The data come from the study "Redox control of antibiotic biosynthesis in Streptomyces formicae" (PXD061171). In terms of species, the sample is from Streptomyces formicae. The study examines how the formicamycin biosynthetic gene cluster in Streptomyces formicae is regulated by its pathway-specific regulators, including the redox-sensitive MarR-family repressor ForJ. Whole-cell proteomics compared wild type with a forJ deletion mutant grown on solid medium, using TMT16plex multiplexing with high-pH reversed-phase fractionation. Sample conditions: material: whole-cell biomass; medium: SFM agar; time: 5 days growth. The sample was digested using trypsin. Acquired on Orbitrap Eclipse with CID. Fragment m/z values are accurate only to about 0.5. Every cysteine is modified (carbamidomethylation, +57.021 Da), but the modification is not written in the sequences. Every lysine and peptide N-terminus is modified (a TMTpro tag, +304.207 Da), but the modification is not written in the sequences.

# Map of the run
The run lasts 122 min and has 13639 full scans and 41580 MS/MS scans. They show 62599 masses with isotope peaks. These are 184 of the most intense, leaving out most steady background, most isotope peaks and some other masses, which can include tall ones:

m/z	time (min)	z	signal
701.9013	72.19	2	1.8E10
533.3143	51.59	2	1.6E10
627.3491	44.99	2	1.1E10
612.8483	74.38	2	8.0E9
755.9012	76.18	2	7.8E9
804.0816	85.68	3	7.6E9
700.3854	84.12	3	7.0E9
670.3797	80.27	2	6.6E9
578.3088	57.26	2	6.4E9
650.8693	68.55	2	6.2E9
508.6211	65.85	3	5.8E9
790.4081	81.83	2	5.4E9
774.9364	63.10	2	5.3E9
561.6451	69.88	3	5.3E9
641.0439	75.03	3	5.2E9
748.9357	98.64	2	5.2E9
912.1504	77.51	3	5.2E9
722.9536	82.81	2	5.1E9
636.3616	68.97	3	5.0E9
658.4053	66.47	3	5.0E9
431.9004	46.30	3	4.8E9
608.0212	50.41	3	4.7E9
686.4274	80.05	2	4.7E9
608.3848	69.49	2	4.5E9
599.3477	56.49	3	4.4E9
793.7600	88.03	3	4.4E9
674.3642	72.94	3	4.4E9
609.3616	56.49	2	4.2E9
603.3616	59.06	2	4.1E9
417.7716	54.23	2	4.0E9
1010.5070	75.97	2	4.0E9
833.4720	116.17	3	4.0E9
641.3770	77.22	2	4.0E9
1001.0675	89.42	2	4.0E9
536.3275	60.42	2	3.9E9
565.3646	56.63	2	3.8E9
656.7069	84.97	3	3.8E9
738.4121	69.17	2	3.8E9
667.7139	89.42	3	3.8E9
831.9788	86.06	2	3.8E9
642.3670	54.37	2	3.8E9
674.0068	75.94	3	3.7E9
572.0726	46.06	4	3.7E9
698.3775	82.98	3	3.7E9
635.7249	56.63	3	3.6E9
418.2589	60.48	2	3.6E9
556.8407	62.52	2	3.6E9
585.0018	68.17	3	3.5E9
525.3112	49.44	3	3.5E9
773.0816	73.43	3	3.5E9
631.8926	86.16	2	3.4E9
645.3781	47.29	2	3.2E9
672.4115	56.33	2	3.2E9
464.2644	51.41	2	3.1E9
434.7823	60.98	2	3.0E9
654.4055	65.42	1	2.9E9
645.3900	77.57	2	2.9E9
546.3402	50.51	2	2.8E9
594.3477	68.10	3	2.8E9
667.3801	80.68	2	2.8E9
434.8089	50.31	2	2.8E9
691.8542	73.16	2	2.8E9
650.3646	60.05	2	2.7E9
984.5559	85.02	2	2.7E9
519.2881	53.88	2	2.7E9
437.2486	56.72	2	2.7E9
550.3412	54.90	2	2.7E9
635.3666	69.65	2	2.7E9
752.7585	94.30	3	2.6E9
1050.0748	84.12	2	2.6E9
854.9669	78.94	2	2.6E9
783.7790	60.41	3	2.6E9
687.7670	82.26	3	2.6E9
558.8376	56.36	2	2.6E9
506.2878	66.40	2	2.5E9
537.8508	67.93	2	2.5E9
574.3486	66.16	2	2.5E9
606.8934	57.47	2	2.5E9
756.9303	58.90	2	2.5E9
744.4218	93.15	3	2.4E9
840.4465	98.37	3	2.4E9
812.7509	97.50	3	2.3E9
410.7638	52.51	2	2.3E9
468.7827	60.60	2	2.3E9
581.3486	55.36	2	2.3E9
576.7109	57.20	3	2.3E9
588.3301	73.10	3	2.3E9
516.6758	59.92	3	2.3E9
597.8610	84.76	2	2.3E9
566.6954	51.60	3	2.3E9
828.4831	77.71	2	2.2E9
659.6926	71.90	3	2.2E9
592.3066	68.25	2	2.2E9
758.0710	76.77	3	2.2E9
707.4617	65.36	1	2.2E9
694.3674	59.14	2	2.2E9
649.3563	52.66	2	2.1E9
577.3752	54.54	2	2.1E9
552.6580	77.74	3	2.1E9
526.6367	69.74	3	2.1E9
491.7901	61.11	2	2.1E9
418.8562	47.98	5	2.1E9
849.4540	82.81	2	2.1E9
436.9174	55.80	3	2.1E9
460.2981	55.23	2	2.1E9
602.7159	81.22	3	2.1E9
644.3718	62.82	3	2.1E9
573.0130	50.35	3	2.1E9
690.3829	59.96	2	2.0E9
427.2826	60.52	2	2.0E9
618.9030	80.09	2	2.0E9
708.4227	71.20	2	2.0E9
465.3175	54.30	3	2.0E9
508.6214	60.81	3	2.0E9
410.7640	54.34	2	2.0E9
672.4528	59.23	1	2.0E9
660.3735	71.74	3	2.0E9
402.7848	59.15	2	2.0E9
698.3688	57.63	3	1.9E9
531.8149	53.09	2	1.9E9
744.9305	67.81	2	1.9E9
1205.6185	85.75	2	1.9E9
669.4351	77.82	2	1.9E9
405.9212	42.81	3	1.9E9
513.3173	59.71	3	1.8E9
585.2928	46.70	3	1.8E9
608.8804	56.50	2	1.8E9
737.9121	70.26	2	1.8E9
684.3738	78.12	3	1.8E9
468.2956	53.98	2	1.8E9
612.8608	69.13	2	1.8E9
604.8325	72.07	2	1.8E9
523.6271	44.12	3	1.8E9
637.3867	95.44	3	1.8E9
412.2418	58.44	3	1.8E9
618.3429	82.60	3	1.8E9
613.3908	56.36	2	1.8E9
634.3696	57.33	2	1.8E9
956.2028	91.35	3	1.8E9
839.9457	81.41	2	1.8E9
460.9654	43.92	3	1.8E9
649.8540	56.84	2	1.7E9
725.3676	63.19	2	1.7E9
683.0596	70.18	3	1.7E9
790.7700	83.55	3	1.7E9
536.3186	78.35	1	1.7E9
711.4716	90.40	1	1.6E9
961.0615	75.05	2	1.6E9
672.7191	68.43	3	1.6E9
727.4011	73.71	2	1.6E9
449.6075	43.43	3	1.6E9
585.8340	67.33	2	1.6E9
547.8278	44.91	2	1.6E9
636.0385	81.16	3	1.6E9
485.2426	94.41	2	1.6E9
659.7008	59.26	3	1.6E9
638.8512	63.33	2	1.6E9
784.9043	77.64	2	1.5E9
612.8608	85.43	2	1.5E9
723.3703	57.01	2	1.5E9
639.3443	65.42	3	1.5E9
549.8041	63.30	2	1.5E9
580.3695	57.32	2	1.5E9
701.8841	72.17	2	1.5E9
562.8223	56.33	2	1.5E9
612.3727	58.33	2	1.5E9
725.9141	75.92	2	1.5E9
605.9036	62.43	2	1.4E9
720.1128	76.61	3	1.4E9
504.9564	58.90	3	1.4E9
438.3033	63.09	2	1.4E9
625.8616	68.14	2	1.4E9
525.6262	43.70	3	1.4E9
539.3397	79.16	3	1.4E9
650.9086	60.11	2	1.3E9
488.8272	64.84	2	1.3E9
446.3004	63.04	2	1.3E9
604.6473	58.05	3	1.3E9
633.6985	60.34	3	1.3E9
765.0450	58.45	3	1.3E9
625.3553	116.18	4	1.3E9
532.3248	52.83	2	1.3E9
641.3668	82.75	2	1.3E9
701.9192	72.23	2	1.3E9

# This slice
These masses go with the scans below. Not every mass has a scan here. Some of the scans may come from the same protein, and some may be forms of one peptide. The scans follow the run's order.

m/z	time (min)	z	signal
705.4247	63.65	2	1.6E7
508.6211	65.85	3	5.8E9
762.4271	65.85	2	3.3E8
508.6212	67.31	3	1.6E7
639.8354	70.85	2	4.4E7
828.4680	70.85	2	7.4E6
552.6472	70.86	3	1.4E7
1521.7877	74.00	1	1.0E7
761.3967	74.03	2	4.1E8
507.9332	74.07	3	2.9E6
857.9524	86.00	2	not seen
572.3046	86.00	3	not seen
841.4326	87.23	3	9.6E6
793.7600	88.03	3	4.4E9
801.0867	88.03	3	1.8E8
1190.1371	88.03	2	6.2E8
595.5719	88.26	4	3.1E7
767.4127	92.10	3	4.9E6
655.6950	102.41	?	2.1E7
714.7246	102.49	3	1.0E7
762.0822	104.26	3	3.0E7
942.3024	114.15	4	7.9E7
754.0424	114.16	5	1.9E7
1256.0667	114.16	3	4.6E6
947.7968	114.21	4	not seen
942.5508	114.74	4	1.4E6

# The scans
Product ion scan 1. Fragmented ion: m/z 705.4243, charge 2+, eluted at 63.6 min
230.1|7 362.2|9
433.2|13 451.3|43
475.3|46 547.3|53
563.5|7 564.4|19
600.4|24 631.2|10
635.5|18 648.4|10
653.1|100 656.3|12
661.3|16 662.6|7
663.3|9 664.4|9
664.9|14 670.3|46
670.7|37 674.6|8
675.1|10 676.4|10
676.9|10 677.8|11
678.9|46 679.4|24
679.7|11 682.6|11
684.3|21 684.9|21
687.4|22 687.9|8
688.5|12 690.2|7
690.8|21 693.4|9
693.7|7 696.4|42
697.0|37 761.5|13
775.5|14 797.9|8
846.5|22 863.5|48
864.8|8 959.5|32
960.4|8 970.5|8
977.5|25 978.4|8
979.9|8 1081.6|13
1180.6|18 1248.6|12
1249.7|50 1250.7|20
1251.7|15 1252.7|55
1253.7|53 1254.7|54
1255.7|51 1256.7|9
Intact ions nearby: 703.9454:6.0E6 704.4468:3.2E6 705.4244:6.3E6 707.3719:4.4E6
Annotation: y1 = 451.3 | y2 = 564.4 | y3 = 635.5 | y5 = 863.5 | y6 = 977.5 | b1 = 362.2 | b2 = 433.2 | b3 = 547.3 | b5 = 775.5 | b6 = 846.5 | b7 = 959.5 | precursor-18^2 = 696.4 | b7 iso1 = 960.4 | y6 iso1 = 978.4
Best candidate: GANPMALK
Confidence in the match: confident, 99%
From: Chaperonin GroEL (groEL, A0A291QB28)

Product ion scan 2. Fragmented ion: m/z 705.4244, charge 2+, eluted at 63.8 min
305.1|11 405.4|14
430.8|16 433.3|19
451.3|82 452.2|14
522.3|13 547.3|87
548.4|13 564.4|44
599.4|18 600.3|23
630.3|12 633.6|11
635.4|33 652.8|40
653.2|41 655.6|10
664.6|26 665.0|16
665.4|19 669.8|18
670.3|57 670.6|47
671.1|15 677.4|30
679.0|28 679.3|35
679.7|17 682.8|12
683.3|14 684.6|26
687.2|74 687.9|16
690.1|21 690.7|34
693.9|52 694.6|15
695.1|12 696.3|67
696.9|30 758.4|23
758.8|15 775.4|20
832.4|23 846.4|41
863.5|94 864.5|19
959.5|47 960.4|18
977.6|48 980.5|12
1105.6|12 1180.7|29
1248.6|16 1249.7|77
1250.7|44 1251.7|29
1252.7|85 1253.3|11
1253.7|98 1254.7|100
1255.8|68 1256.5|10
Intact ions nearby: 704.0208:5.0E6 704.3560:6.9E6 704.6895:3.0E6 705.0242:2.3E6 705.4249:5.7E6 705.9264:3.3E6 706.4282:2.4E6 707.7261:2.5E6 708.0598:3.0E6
Same precursor as scan 1 and at about the same time. The peaks in common include scan 1's b5, b6, b7, y1, y2, y3, y5 and y6.
Annotation: y1 = 451.3 | y2 = 564.4 | y3 = 635.4 | y5 = 863.5 | y6 = 977.6 | b2 = 433.3 | b3 = 547.3 | b5 = 775.4 | b6 = 846.4 | b7 = 959.5 | b5-17 = 758.4 | a2 = 405.4 | precursor-18^2 = 696.3 | y1 iso1 = 452.2 | b3 iso1 = 548.4 | y5 iso1 = 864.5 | b7 iso1 = 960.4
Best candidate: GANPMALK
Confidence in the match: confident, 98%
From: Chaperonin GroEL (groEL, A0A291QB28)

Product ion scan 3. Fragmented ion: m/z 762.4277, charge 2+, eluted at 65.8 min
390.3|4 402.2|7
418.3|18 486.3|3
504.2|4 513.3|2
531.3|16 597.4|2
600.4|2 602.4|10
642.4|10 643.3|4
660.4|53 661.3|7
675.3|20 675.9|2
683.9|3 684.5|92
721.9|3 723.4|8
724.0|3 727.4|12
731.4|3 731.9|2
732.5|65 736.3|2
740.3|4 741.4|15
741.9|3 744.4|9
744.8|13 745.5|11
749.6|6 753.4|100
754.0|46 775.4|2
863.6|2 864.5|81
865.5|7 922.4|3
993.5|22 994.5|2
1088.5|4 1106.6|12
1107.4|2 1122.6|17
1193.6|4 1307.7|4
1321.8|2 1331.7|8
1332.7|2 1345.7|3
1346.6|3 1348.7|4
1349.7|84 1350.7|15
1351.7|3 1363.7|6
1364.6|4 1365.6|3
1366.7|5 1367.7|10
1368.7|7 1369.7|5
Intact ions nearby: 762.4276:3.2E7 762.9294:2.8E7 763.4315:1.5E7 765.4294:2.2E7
Annotation: y3 = 402.2 | y5 = 660.4 | y6 = 775.4 | y7 = 922.4 | y9 = 1106.6 | b1 = 418.3 | b3 = 602.4 | b4 = 749.6 | b5 = 864.5 | b7 = 1122.6 | b8 = 1193.6 | b9 = 1349.7 | b9^2 = 675.3 | y5-18 = 642.4 | y9-18 = 1088.5 | b4-18 = 731.4 | b9-18 = 1331.7 | a1 = 390.3 | a9 = 1321.8 | y4 or b2 = 531.3 | y8 or b6 = 993.5 | precursor-18^2 = 753.4 | y5 iso1 = 661.3 | b5 iso1 = 865.5 | y9 iso1 = 1107.4 | b9 iso1 = 1350.7
Best candidate: IIAFDEEARR
Confidence in the match: confident, 99%
From: Chaperonin GroEL (groEL, A0A291QB28)

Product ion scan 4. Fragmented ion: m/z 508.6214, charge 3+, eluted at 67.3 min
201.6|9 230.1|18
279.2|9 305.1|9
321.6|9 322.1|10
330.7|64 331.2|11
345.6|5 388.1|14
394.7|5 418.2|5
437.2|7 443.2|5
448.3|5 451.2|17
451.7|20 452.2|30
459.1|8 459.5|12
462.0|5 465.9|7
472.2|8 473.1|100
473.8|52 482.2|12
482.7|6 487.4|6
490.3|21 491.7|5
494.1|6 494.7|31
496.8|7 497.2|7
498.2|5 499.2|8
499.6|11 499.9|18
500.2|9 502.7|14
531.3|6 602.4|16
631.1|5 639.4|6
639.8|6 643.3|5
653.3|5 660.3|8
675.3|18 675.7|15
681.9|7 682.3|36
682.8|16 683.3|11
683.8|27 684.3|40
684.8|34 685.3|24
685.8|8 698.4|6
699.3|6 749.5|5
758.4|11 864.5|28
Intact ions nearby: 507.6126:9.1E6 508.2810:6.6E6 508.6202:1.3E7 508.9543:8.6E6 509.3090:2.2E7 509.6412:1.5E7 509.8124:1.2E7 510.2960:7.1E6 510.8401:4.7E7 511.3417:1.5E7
Same neutral mass as scan 3, at another charge, but 2 min later. The peaks in common include scan 3's b1, b3, b4, b5, b9^2 and y5.
Annotation: y2 = 331.2 | y5 = 660.3 | y5^2 = 330.7 | y6^2 = 388.1 | b1 = 418.2 | b3 = 602.4 | b4 = 749.5 | b5 = 864.5 | b9^2 = 675.3 | precursor-18^3 = 502.7
Best candidate: IIAFDEEARR
Confidence in the match: confident, 99%
From: Chaperonin GroEL (groEL, A0A291QB28)

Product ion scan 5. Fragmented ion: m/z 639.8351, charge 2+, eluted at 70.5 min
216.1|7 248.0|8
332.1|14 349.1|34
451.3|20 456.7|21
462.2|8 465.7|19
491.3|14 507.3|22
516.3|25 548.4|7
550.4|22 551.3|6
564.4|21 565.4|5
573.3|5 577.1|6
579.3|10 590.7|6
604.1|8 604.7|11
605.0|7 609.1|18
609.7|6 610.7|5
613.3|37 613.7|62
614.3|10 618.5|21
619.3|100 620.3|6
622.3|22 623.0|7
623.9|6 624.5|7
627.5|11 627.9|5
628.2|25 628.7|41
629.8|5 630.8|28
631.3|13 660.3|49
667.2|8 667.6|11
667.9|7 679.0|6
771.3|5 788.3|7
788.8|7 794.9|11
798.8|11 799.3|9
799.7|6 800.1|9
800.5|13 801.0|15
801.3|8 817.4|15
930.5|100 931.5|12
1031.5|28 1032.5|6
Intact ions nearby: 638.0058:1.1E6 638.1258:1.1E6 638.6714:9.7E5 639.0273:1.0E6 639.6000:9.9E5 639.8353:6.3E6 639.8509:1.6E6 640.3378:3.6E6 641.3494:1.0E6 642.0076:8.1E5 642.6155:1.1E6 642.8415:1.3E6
Annotation: y2 = 248.0 | y3 = 349.1 | y4 = 462.2 | y6 = 660.3 | y8 = 788.3 | b1 = 491.3 | b2 = 548.4 | b3 = 619.3 | b5 = 817.4 | b6 = 930.5 | b7 = 1031.5 | y3-17 = 332.1 | y8-17 = 771.3 | precursor-18^2 = 630.8 | b3 iso1 = 620.3 | b6 iso1 = 931.5 | b7 iso1 = 1032.5
Best candidate: WGAPTITND
Confidence in the match: confident, 99%
From: Chaperonin GroEL (groEL, A0A291QB28)

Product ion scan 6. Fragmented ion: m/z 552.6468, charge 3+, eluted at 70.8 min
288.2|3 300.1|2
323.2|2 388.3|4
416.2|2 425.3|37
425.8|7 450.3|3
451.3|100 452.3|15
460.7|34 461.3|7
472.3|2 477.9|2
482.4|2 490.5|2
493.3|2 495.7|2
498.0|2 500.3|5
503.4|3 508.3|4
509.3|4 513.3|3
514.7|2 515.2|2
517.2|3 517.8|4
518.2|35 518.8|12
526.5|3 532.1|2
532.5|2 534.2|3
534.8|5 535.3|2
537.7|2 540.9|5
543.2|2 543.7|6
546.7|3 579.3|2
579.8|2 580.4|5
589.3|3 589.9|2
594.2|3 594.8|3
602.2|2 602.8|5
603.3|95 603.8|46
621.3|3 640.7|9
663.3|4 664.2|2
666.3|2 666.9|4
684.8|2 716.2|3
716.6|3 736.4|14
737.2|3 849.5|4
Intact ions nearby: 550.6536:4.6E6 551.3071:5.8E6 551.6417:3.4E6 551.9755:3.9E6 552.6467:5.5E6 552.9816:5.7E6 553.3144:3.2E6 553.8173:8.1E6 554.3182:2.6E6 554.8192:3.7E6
Annotation: y1 = 451.3 | y3 = 621.3 | b5 = 849.5 | b5^2 = 425.3 | b7^2 = 518.2 | b9^2 = 603.3 | a3 = 580.4 | b6^2 or y6^2 = 460.7 | y4 or b4 = 736.4 | y1 iso1 = 452.3
Best candidate: GMN(+0.98)QLADAVK
Confidence in the match: tentative, 55%
Not ruled out: GMNQ(+0.98)LADAVK, doubtful, 15%
The peaks do not settle the modification site.
From: Chaperonin GroEL (groEL, A0A291QB28), if the peptide is right

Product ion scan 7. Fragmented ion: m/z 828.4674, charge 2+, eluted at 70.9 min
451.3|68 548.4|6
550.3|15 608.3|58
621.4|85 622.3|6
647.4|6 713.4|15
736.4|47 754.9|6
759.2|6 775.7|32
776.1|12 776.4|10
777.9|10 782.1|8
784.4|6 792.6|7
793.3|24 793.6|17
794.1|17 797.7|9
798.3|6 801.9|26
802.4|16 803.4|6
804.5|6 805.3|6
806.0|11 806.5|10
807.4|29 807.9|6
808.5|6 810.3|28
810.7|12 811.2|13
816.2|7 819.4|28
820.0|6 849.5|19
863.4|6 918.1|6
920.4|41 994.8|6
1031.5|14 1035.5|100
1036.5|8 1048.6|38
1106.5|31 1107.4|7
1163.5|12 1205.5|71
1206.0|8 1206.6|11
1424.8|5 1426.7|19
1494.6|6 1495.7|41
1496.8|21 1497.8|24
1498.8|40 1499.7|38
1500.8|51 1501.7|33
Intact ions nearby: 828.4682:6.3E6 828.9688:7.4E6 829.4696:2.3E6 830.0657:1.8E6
Annotation: y1 = 451.3 | y2 = 550.3 | y3 = 621.4 | y5 = 807.4 | y7 = 1048.6 | y8 = 1163.5 | b3 = 608.3 | b5 = 849.5 | b7 = 1035.5 | b8 = 1106.5 | b9 = 1205.5 | y7-17 = 1031.5 | b4 or y4 = 736.4 | y6 or b6 = 920.4 | precursor-18^2 = 819.4 | y3 iso1 = 622.3 | b7 iso1 = 1036.5 | b8 iso1 = 1107.4
Best candidate: GMN(+0.98)QLADAVK
Confidence in the match: confident, 99%
From: Chaperonin GroEL (groEL, A0A291QB28)

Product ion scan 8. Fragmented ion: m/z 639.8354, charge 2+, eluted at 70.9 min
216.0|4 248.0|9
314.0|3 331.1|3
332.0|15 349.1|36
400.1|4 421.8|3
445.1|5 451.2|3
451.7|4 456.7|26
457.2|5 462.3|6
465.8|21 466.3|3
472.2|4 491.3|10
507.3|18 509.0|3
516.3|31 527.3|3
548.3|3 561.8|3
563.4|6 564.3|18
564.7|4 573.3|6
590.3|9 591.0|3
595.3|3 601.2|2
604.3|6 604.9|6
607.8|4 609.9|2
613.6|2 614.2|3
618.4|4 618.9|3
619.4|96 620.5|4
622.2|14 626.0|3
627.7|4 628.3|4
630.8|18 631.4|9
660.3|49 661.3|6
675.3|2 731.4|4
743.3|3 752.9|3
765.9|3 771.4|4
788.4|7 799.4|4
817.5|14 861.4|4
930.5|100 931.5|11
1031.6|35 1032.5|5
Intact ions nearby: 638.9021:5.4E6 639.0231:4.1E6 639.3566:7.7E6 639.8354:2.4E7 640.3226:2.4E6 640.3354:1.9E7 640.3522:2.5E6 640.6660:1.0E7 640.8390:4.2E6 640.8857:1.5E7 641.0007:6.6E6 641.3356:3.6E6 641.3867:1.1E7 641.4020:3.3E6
The same precursor as scan 5 and at about the same time. Shared peaks include that scan's b5, b6, b7, y2, y3, y4, y6 and y8.
Annotation: y2 = 248.0 | y3 = 349.1 | y4 = 462.3 | y5 = 563.4 | y6 = 660.3 | y7 = 731.4 | y8 = 788.4 | b1 = 491.3 | b2 = 548.3 | b3 = 619.4 | b5 = 817.5 | b6 = 930.5 | b7 = 1031.6 | y3-18 = 331.1 | y3-17 = 332.0 | y8-17 = 771.4 | b5-18 = 799.4 | precursor-18^2 = 630.8 | b3 iso1 = 620.5 | y6 iso1 = 661.3 | b6 iso1 = 931.5 | b7 iso1 = 1032.5
Best candidate: WGAPTITND
Confidence in the match: confident, 99%
From: Chaperonin GroEL (groEL, A0A291QB28)

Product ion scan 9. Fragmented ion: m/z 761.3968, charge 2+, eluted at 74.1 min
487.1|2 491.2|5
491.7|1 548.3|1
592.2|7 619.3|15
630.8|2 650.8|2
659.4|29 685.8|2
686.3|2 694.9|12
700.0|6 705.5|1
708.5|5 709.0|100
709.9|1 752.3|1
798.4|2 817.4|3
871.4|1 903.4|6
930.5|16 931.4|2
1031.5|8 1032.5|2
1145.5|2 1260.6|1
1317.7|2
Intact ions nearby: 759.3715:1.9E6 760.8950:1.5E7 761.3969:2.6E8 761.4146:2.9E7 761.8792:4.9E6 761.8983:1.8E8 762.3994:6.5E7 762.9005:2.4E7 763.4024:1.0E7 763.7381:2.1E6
Compared with scan 8, this peptide measures about 243.12 Da heavier. Shared peaks include scan 8's b2, b3, b5 and b6. Moved by the same mass: scan 8's y3 to 592.2 (y6 here), y6 to 903.4 (y9 here), y8 to 1031.5 (y11 here).
Annotation: y6 = 592.2 | y9 = 903.4 | y11 = 1031.5 | b2 = 548.3 | b3 = 619.3 | b5 = 817.4 | b6 = 930.5 | b8 = 1145.5 | b10 = 1317.7 | b6 iso1 = 931.4 | y11 iso1 = 1032.5
Best candidate: WGAPTITNDGVS
Confidence in the match: confident, 99%
From: Chaperonin GroEL (groEL, A0A291QB28)

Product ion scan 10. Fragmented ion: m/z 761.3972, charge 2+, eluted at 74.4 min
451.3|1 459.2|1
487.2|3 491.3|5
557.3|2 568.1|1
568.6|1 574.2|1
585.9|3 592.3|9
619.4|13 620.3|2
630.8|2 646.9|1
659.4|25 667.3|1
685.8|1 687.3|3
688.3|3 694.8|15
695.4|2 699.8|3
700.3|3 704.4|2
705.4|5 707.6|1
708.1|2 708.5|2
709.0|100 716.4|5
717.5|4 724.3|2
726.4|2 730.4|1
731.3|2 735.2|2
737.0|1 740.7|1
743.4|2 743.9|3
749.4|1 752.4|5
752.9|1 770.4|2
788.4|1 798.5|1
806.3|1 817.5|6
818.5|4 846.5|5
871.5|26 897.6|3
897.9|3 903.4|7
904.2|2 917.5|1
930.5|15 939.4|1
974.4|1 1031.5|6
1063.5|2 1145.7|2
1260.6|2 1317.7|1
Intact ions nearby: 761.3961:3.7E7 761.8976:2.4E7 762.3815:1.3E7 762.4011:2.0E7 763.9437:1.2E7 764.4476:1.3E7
Same precursor as scan 9 and at about the same time. Shared peaks include scan 9's b3, b5, b6, y6, y9 and y11.
Annotation: y6 = 592.3 | y7 = 705.4 | y9 = 903.4 | y11 = 1031.5 | b3 = 619.4 | b4 = 716.4 | b5 = 817.5 | b6 = 930.5 | b9 = 1260.6 | y7-18 = 687.3 | precursor-18^2 = 752.4 | b3 iso1 = 620.3 | b5 iso1 = 818.5
Best candidate: WGAPTITNDGVS
Confidence in the match: confident, 99%
From: Chaperonin GroEL (groEL, A0A291QB28)

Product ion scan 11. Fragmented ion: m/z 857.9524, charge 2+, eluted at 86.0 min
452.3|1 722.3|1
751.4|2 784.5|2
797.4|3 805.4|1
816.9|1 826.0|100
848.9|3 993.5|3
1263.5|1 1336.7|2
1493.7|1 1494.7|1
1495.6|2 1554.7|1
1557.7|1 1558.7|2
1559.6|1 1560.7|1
Annotation: b4 = 751.4 | b6 = 993.5 | b9 = 1336.7 | precursor-18^2 = 848.9
Best candidate: FGLELELTEGM(+15.99)R
Confidence in the match: leaning, 80%
From: Chaperonin GroEL (groEL, A0A291QB28), if the peptide is right

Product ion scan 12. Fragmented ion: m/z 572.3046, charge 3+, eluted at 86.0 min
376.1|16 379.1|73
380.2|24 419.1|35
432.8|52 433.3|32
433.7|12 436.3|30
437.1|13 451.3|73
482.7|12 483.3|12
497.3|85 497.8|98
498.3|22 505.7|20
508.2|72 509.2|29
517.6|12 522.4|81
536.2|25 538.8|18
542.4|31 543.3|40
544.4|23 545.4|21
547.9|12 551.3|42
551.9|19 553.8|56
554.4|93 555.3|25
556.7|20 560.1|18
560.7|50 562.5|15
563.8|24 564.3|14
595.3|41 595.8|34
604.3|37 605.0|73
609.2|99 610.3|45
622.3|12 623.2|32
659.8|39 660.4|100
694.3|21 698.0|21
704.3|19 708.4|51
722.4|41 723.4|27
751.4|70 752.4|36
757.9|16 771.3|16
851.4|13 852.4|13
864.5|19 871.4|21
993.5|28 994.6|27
Annotation: y3 = 379.1 | y4 = 508.2 | y5 = 609.2 | y6 = 722.4 | y7 = 851.4 | y8^2 = 482.7 | b3 = 622.3 | b4 = 751.4 | b5 = 864.5 | b6 = 993.5 | b6^2 = 497.3 | b7^2 = 553.8 | y6-18 = 704.3 | y3 iso1 = 380.2 | y5 iso1 = 610.3 | b4 iso1 = 752.4
Best candidate: FGLELELTEGM(+15.99)R
Confidence in the match: confident, 99%
From: Chaperonin GroEL (groEL, A0A291QB28)

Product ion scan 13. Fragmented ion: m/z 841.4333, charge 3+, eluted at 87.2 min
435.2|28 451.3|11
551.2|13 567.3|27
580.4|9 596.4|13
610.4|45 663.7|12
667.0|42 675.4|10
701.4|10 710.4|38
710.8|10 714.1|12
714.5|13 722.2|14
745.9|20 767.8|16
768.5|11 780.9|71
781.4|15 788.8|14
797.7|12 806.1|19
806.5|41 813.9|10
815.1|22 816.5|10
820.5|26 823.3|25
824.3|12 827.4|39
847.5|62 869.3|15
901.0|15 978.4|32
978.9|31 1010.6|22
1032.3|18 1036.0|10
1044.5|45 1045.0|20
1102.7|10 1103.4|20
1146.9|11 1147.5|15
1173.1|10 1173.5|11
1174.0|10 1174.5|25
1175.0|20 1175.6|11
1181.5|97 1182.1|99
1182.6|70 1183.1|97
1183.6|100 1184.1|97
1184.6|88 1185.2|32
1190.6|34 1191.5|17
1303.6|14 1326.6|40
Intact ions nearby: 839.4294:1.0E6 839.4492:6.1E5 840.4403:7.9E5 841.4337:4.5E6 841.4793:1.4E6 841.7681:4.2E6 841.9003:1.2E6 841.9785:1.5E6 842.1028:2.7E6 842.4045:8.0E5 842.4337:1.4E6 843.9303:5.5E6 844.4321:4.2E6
Annotation: y3 = 435.2 | y6 = 722.2 | y7 = 869.3 | y8 = 1032.3 | y9 = 1103.4 | y10 = 1190.6 | y11 = 1303.6 | y14^2 = 978.4 | b2 = 567.3 | b5^2 = 610.4 | b6^2 = 667.0 | b7^2 = 710.4 | b8^2 = 745.9 | b9^2 = 827.4 | b10^2 = 901.0 | b13^2 = 1044.5 | b15^2 = 1174.5 | y10 iso1 = 1191.5
Best candidate: FDKGYISAYFATDMER
Confidence in the match: confident, 99%
From: Chaperonin GroEL (groEL, A0A291QB28)

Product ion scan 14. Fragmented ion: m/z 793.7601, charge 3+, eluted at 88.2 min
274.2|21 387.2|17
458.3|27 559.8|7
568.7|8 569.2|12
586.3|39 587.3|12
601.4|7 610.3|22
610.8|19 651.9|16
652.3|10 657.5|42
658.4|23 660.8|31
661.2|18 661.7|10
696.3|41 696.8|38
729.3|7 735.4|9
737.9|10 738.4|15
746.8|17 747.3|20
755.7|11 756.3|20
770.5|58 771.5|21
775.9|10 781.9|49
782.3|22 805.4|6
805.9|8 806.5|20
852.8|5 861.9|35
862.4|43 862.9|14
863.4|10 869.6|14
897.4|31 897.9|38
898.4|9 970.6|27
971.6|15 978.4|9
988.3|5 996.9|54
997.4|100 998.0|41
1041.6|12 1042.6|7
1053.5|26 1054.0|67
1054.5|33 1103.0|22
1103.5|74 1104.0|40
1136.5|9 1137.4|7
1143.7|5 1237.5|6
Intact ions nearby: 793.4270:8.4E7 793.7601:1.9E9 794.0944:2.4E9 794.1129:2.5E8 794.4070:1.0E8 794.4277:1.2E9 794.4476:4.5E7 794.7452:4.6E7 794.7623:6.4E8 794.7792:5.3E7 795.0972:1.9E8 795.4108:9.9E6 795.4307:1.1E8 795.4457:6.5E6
Annotation: y2 = 274.2 | y3 = 387.2 | y4 = 458.3 | y5 = 586.3 | y6 = 657.5 | y7 = 770.5 | y8 = 869.6 | y9 = 970.6 | y10 = 1041.6 | b4 = 735.4 | b5 = 806.5 | b7 = 978.4 | b9 = 1136.5 | b9^2 = 568.7 | b10 = 1237.5 | b13^2 = 756.3 | b14^2 = 805.9 | b15^2 = 862.4 | b16^2 = 897.9 | b18^2 = 997.4 | b19^2 = 1054.0 | b20^2 = 1103.5 | b10-18^2 = 610.3 | b11-18^2 = 660.8 | b12-18^2 = 696.3 | y5 iso1 = 587.3 | y6 iso1 = 658.4 | y7 iso1 = 771.5 | y9 iso1 = 971.6 | y10 iso1 = 1042.6 | b9 iso1 = 1137.4
Best candidate: TDDVAGDGTTTATVLAQALVR
Confidence in the match: confident, 99%
From: Chaperonin GroEL (groEL, A0A291QB28)

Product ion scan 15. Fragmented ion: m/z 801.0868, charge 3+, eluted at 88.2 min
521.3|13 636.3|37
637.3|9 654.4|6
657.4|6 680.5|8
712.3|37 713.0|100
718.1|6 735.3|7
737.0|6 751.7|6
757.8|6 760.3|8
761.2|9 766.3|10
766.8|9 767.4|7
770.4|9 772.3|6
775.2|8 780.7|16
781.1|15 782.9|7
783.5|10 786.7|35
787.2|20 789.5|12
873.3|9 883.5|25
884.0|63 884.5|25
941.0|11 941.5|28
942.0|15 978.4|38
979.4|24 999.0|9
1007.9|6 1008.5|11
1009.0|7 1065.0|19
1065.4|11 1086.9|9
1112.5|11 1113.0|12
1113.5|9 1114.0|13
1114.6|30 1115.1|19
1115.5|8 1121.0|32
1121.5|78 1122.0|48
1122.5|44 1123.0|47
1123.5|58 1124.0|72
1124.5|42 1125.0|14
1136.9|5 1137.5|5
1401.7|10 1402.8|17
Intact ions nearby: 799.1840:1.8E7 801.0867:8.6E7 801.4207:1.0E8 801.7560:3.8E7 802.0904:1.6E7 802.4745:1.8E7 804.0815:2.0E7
Annotation: nothing assigned
Best candidate: unknown

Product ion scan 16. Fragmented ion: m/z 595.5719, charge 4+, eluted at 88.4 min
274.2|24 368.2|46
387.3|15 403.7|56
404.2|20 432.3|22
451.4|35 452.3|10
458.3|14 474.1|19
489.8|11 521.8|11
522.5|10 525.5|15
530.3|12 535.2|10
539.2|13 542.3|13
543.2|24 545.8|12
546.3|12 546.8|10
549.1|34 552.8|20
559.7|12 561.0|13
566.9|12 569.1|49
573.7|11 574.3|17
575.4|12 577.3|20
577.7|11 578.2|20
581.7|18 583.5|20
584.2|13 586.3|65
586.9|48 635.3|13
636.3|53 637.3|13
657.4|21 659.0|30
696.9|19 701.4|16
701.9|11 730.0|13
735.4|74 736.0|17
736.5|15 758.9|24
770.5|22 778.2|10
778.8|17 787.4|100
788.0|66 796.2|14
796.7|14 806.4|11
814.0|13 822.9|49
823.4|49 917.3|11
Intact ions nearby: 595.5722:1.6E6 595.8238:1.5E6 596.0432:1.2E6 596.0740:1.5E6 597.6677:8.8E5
Same neutral mass as scan 14, at another charge and at about the same time. Shared peaks include scan 14's b4, b5, y2, y3, y4, y5, y6 and y7.
Annotation: y2 = 274.2 | y3 = 387.3 | y4 = 458.3 | y5 = 586.3 | y6 = 657.4 | y7 = 770.5 | y10^2 = 521.8 | y14^2 = 701.4 | y15^2 = 758.9 | y16^2 = 787.4 | y17^2 = 822.9 | b3 = 636.3 | b4 = 735.4 | b5 = 806.4 | b3 iso1 = 637.3
Best candidate: TDDVAGDGTTTATVLAQALVR
Confidence in the match: confident, 99%
From: Chaperonin GroEL (groEL, A0A291QB28)

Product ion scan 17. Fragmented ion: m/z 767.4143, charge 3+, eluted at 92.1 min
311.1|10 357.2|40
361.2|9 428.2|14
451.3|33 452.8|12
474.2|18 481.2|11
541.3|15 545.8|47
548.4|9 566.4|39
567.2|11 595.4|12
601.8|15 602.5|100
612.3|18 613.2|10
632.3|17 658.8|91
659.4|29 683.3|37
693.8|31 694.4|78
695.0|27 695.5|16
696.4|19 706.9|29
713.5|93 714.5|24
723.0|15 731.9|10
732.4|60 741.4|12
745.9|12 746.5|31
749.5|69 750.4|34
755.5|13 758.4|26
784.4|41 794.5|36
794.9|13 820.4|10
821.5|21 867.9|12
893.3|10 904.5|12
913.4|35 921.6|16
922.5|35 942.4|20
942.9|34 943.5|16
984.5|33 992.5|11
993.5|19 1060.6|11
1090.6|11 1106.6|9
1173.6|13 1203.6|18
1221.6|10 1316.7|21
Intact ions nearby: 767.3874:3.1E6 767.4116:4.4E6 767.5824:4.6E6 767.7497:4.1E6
Annotation: y1 = 451.3 | y2 = 566.4 | y3 = 713.5 | y3^2 = 357.2 | y4 = 784.4 | y5 = 913.4 | y6 = 984.5 | y11^2 = 755.5 | b6 = 904.5 | b8 = 1090.6 | b8^2 = 545.8 | b9 = 1203.6 | b9^2 = 602.5 | b10 = 1316.7 | b10^2 = 658.8 | b11^2 = 694.4 | b13^2 = 794.5 | b14^2 = 867.9 | y2-18 = 548.4 | y3-17 = 696.4 | y2 iso1 = 567.2 | y3 iso1 = 714.5
Best candidate: AADTQIGELIAEAM(+15.99)DK
Confidence in the match: confident, 99%
From: Chaperonin GroEL (groEL, A0A291QB28)

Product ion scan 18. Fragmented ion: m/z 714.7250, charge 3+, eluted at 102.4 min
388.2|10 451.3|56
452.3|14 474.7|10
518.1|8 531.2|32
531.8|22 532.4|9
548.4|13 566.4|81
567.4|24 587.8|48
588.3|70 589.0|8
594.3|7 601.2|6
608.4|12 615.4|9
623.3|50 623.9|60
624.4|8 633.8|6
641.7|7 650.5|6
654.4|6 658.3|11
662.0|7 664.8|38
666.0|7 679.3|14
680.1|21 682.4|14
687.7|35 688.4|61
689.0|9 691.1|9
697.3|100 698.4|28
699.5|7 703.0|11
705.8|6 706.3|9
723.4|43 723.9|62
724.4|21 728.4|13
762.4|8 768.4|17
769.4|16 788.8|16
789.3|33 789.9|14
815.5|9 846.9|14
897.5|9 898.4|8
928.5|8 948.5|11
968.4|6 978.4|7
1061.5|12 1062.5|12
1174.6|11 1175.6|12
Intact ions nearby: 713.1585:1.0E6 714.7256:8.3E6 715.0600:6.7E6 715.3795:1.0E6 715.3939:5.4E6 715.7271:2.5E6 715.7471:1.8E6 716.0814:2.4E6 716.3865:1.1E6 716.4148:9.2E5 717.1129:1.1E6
Compared with scan 17, the neutral mass is about 158.07 Da lighter. Shared peaks include scan 17's y1 and y2. Moved by the same mass, divided by the ion's charge: that scan's b14^2 to 789.3 (b12^2 here).
Annotation: y1 = 451.3 | y2 = 566.4 | y3 = 697.3 | y4 = 768.4 | y5 = 897.5 | y6 = 968.4 | y10^2 = 691.1 | b4 = 762.4 | b6 = 948.5 | b7 = 1061.5 | b7^2 = 531.2 | b8 = 1174.6 | b8^2 = 587.8 | b9^2 = 623.9 | b10^2 = 687.7 | b11^2 = 723.9 | b12^2 = 789.3 | b13^2 = 846.9 | y2-18 = 548.4 | y1 iso1 = 452.3 | y2 iso1 = 567.4 | y3 iso1 = 698.4
Best candidate: DTQIGELIAEAMDK
Confidence in the match: confident, 99%
From: Chaperonin GroEL (groEL, A0A291QB28)

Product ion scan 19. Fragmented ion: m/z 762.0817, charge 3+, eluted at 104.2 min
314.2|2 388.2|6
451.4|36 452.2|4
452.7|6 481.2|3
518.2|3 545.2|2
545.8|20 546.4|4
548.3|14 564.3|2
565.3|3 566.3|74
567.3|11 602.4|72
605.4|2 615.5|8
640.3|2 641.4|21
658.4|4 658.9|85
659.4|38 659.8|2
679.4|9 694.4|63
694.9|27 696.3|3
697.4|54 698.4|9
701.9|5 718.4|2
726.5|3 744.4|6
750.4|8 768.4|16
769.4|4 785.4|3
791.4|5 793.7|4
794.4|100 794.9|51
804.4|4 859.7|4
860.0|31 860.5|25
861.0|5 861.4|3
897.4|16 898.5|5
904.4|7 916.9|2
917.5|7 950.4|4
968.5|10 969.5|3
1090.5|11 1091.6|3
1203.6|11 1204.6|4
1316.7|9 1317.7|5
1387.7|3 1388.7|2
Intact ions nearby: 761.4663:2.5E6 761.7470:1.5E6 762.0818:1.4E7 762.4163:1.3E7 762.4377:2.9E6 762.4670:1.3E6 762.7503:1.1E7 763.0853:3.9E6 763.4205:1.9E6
Against scan 17, the neutral mass is about 16.00 Da lighter. Recurring here: that scan's b9, b9^2, b10, b10^2, b11^2, b13^2, y1 and y2. Shifted by that mass, divided by the ion's charge: that scan's b14^2 to 860.0, y3 to 697.4, y4 to 768.4, y5 to 897.4, y6 to 968.5.
Annotation: y1 = 451.4 | y2 = 566.3 | y3 = 697.4 | y4 = 768.4 | y5 = 897.4 | y6 = 968.5 | b5 = 791.4 | b6 = 904.4 | b8 = 1090.5 | b8^2 = 545.8 | b9 = 1203.6 | b9^2 = 602.4 | b10 = 1316.7 | b10^2 = 658.9 | b11 = 1387.7 | b11^2 = 694.4 | b13^2 = 794.4 | b14^2 = 860.0 | b15^2 = 917.5 | y2-18 = 548.3 | y3-18 = 679.4 | b13-18^2 = 785.4 | y1 iso1 = 452.2 | y2 iso1 = 567.3 | y3 iso1 = 698.4 | y4 iso1 = 769.4 | y5 iso1 = 898.5 | y6 iso1 = 969.5 | b8 iso1 = 1091.6 | b9 iso1 = 1204.6 | b10 iso1 = 1317.7 | b11 iso1 = 1388.7
Best candidate: AADTQIGELIAEAMDK
Confidence in the match: confident, 99%
From: Chaperonin GroEL (groEL, A0A291QB28)

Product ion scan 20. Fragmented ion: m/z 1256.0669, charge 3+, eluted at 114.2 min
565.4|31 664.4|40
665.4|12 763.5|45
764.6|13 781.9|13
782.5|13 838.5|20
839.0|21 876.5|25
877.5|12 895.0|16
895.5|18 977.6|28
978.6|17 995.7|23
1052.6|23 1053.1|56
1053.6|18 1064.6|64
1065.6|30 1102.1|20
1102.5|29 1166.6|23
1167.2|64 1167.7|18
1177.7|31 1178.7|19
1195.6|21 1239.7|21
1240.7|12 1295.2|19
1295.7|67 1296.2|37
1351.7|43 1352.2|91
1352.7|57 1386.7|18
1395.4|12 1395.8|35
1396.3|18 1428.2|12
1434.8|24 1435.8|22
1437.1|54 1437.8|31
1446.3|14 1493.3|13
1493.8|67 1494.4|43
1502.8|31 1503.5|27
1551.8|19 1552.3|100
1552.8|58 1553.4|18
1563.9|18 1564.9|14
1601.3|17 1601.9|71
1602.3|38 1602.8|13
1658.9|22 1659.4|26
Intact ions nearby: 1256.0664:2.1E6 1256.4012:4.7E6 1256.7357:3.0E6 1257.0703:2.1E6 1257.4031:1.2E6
Annotation: y2 = 565.4 | y3 = 664.4 | y4 = 763.5 | y5 = 876.5 | y6 = 977.6 | y7 = 1064.6 | y8 = 1177.7 | y11 = 1434.8 | y12 = 1563.9 | y24^2 = 1552.8 | b6 = 1239.7 | b10^2 = 838.5 | b11^2 = 895.0 | b14^2 = 1053.1 | b15^2 = 1102.1 | b16^2 = 1166.6 | b17^2 = 1195.6 | b19^2 = 1295.7 | b20^2 = 1352.2 | b21^2 = 1395.4 | b22^2 = 1446.3 | b23^2 = 1502.8 | b24^2 = 1551.8 | b25^2 = 1601.9 | b23-18^2 = 1493.3 | y3 iso1 = 665.4 | y4 iso1 = 764.6 | y5 iso1 = 877.5 | y6 iso1 = 978.6 | y7 iso1 = 1065.6 | y8 iso1 = 1178.7 | b6 iso1 = 1240.7 | y11 iso1 = 1435.8 | y12 iso1 = 1564.9
Best candidate: VMQSGKPLLIIAEDVEGEALSTLVVNK
Confidence in the match: confident, 99%
From: Chaperonin GroEL (groEL, A0A291QB28)

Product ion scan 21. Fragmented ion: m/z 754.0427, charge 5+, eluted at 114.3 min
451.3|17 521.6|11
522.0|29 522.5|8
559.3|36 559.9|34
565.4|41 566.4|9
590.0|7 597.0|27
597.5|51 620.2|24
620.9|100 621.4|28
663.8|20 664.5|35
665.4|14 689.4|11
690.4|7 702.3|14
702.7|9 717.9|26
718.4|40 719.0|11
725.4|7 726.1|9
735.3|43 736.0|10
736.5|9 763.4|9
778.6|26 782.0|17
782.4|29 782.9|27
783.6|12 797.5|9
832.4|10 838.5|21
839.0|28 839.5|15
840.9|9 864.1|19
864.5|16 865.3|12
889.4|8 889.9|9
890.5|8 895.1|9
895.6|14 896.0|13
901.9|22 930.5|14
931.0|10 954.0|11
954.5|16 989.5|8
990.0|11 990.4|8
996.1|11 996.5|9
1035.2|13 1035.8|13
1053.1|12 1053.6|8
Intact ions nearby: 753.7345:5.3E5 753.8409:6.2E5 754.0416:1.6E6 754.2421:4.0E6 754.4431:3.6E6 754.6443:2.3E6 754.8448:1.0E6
The same neutral mass as scan 20, at another charge and at about the same time. The peaks in common include that scan's y2, y3 and y4.
Annotation: y1 = 451.3 | y2 = 565.4 | y3 = 664.5 | y4 = 763.4 | y14^2 = 889.4 | y15^2 = 954.0 | y16^2 = 989.5 | b6^2 = 620.9 | b8^2 = 725.4 | y2 iso1 = 566.4 | y3 iso1 = 665.4
Best candidate: VMQSGKPLLIIAEDVEGEALSTLVVNK
Confidence in the match: confident, 99%
From: Chaperonin GroEL (groEL, A0A291QB28)

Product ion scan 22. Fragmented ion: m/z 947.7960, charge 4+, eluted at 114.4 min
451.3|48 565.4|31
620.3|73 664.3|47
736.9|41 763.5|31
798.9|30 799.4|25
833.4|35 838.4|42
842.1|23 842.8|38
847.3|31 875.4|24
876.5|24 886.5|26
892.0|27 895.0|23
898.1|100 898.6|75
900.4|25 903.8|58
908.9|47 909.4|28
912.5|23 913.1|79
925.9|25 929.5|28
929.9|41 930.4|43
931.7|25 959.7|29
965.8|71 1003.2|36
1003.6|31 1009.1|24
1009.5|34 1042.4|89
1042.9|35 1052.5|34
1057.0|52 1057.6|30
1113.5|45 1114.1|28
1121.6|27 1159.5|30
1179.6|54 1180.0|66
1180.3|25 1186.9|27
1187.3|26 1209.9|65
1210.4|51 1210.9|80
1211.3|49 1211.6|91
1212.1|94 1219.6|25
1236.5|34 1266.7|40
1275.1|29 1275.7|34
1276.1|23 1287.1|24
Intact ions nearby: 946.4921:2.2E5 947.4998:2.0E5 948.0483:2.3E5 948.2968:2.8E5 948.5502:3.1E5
Compared with scan 20, the neutral mass is about 21.98 Da heavier. Shared peaks include scan 20's b11^2, y2, y3 and y4.
Annotation: y1 = 451.3 | y2 = 565.4 | y3 = 664.3 | y4 = 763.5 | y13^2 = 842.8 | y14^2 = 900.4 | y17^2 = 1057.0 | y18^2 = 1113.5 | y21^2 = 1275.7 | y24^3 = 1042.9 | b6^2 = 620.3 | b11^2 = 895.0 | b14^2 = 1052.5 | y6-18 = 959.7
Best candidate: VMQSGKPLLIIAEDVEGEALSTLVVNK + a sodium ion in place of a proton (+21.982 Da) (site open)
Confidence in the match: fairly confident, 90%
From: Chaperonin GroEL (groEL, A0A291QB28)

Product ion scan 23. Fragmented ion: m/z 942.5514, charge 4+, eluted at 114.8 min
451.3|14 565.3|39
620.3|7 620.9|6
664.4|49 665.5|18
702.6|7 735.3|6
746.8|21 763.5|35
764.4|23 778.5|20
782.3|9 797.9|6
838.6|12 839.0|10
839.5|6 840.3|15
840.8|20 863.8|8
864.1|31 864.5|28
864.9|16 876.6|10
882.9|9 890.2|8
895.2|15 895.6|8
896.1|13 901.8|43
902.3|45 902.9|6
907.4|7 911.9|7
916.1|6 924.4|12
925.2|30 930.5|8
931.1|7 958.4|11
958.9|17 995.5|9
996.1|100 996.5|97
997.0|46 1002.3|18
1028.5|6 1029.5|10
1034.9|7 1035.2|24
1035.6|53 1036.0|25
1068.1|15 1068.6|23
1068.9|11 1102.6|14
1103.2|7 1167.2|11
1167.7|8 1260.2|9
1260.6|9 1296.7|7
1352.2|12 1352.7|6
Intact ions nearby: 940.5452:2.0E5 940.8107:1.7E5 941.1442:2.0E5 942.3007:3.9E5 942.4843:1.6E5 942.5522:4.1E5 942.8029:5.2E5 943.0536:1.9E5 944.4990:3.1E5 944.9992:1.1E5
Annotation: y1 = 451.3 | y2 = 565.3 | y3 = 664.4 | y4 = 763.5 | y5 = 876.6 | y24^3 = 1035.6 | b6^2 = 620.3 | b10^2 = 838.6 | b11^2 = 895.2 | b12^2 = 930.5 | b13^2 = 995.5 | b16^2 = 1167.2 | b18^2 = 1260.2 | b20^2 = 1352.2 | b9^2 or y12^2 = 782.3 | y18^2 or b15^2 = 1102.6 | y3 iso1 = 665.5
Best candidate: VMQSGKPLLIIAEDVEGEALSTLVVNK isolated at M+1
Confidence in the match: fairly confident, 95%
Not ruled out: VMQ(+0.98)SGKPLLIIAEDVEGEALSTLVVNK, doubtful, 5%
The extra dalton could be deamidation or an isotope peak.
From: Chaperonin GroEL (groEL, A0A291QB28)

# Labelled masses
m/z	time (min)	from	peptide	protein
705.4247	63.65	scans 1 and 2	GANPMALK	groEL
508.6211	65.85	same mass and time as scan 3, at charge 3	IIAFDEEARR	groEL
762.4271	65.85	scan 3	IIAFDEEARR	groEL
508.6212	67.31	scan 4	IIAFDEEARR	groEL
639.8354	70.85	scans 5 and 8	WGAPTITND	groEL
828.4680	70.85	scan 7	GMN(+0.98)QLADAVK	groEL
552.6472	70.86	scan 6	GMN(+0.98)QLADAVK (uncertain)	groEL, if the peptide is right
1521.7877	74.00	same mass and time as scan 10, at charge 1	WGAPTITNDGVS	groEL
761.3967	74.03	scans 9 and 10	WGAPTITNDGVS	groEL
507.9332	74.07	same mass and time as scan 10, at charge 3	WGAPTITNDGVS	groEL
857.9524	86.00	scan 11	FGLELELTEGM(+15.99)R (uncertain)	groEL, if the peptide is right
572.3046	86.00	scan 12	FGLELELTEGM(+15.99)R	groEL
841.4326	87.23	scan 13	FDKGYISAYFATDMER	groEL
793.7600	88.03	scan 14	TDDVAGDGTTTATVLAQALVR	groEL
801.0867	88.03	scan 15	unassigned	-
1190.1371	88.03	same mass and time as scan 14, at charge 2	TDDVAGDGTTTATVLAQALVR	groEL
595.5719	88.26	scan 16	TDDVAGDGTTTATVLAQALVR	groEL
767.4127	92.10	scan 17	AADTQIGELIAEAM(+15.99)DK	groEL
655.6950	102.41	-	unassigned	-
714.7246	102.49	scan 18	DTQIGELIAEAMDK	groEL
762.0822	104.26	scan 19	AADTQIGELIAEAMDK	groEL
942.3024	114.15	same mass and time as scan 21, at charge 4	VMQSGKPLLIIAEDVEGEALSTLVVNK	groEL
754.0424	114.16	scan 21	VMQSGKPLLIIAEDVEGEALSTLVVNK	groEL
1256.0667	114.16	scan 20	VMQSGKPLLIIAEDVEGEALSTLVVNK	groEL
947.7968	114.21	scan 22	VMQSGKPLLIIAEDVEGEALSTLVVNK with a sodium ion in place of a proton (+21.982 Da) (unlocalised)	groEL
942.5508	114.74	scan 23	VMQSGKPLLIIAEDVEGEALSTLVVNK isolated at M+1	groEL

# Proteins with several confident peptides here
- Scans 1, 2, 3, 4, 5, 7, 8, 9, 10, 12, 13, 14, 16, 17, 18, 19, 20, 21, 22 and 23: 11 peptides of Chaperonin GroEL (groEL, A0A291QB28). These scans cover residues 4-13, 18-27, 43-54, 80-100, 109-116, 151-166, 181-208 and 238-264 of its 541 residues. Scans 6 and 11 may belong here too.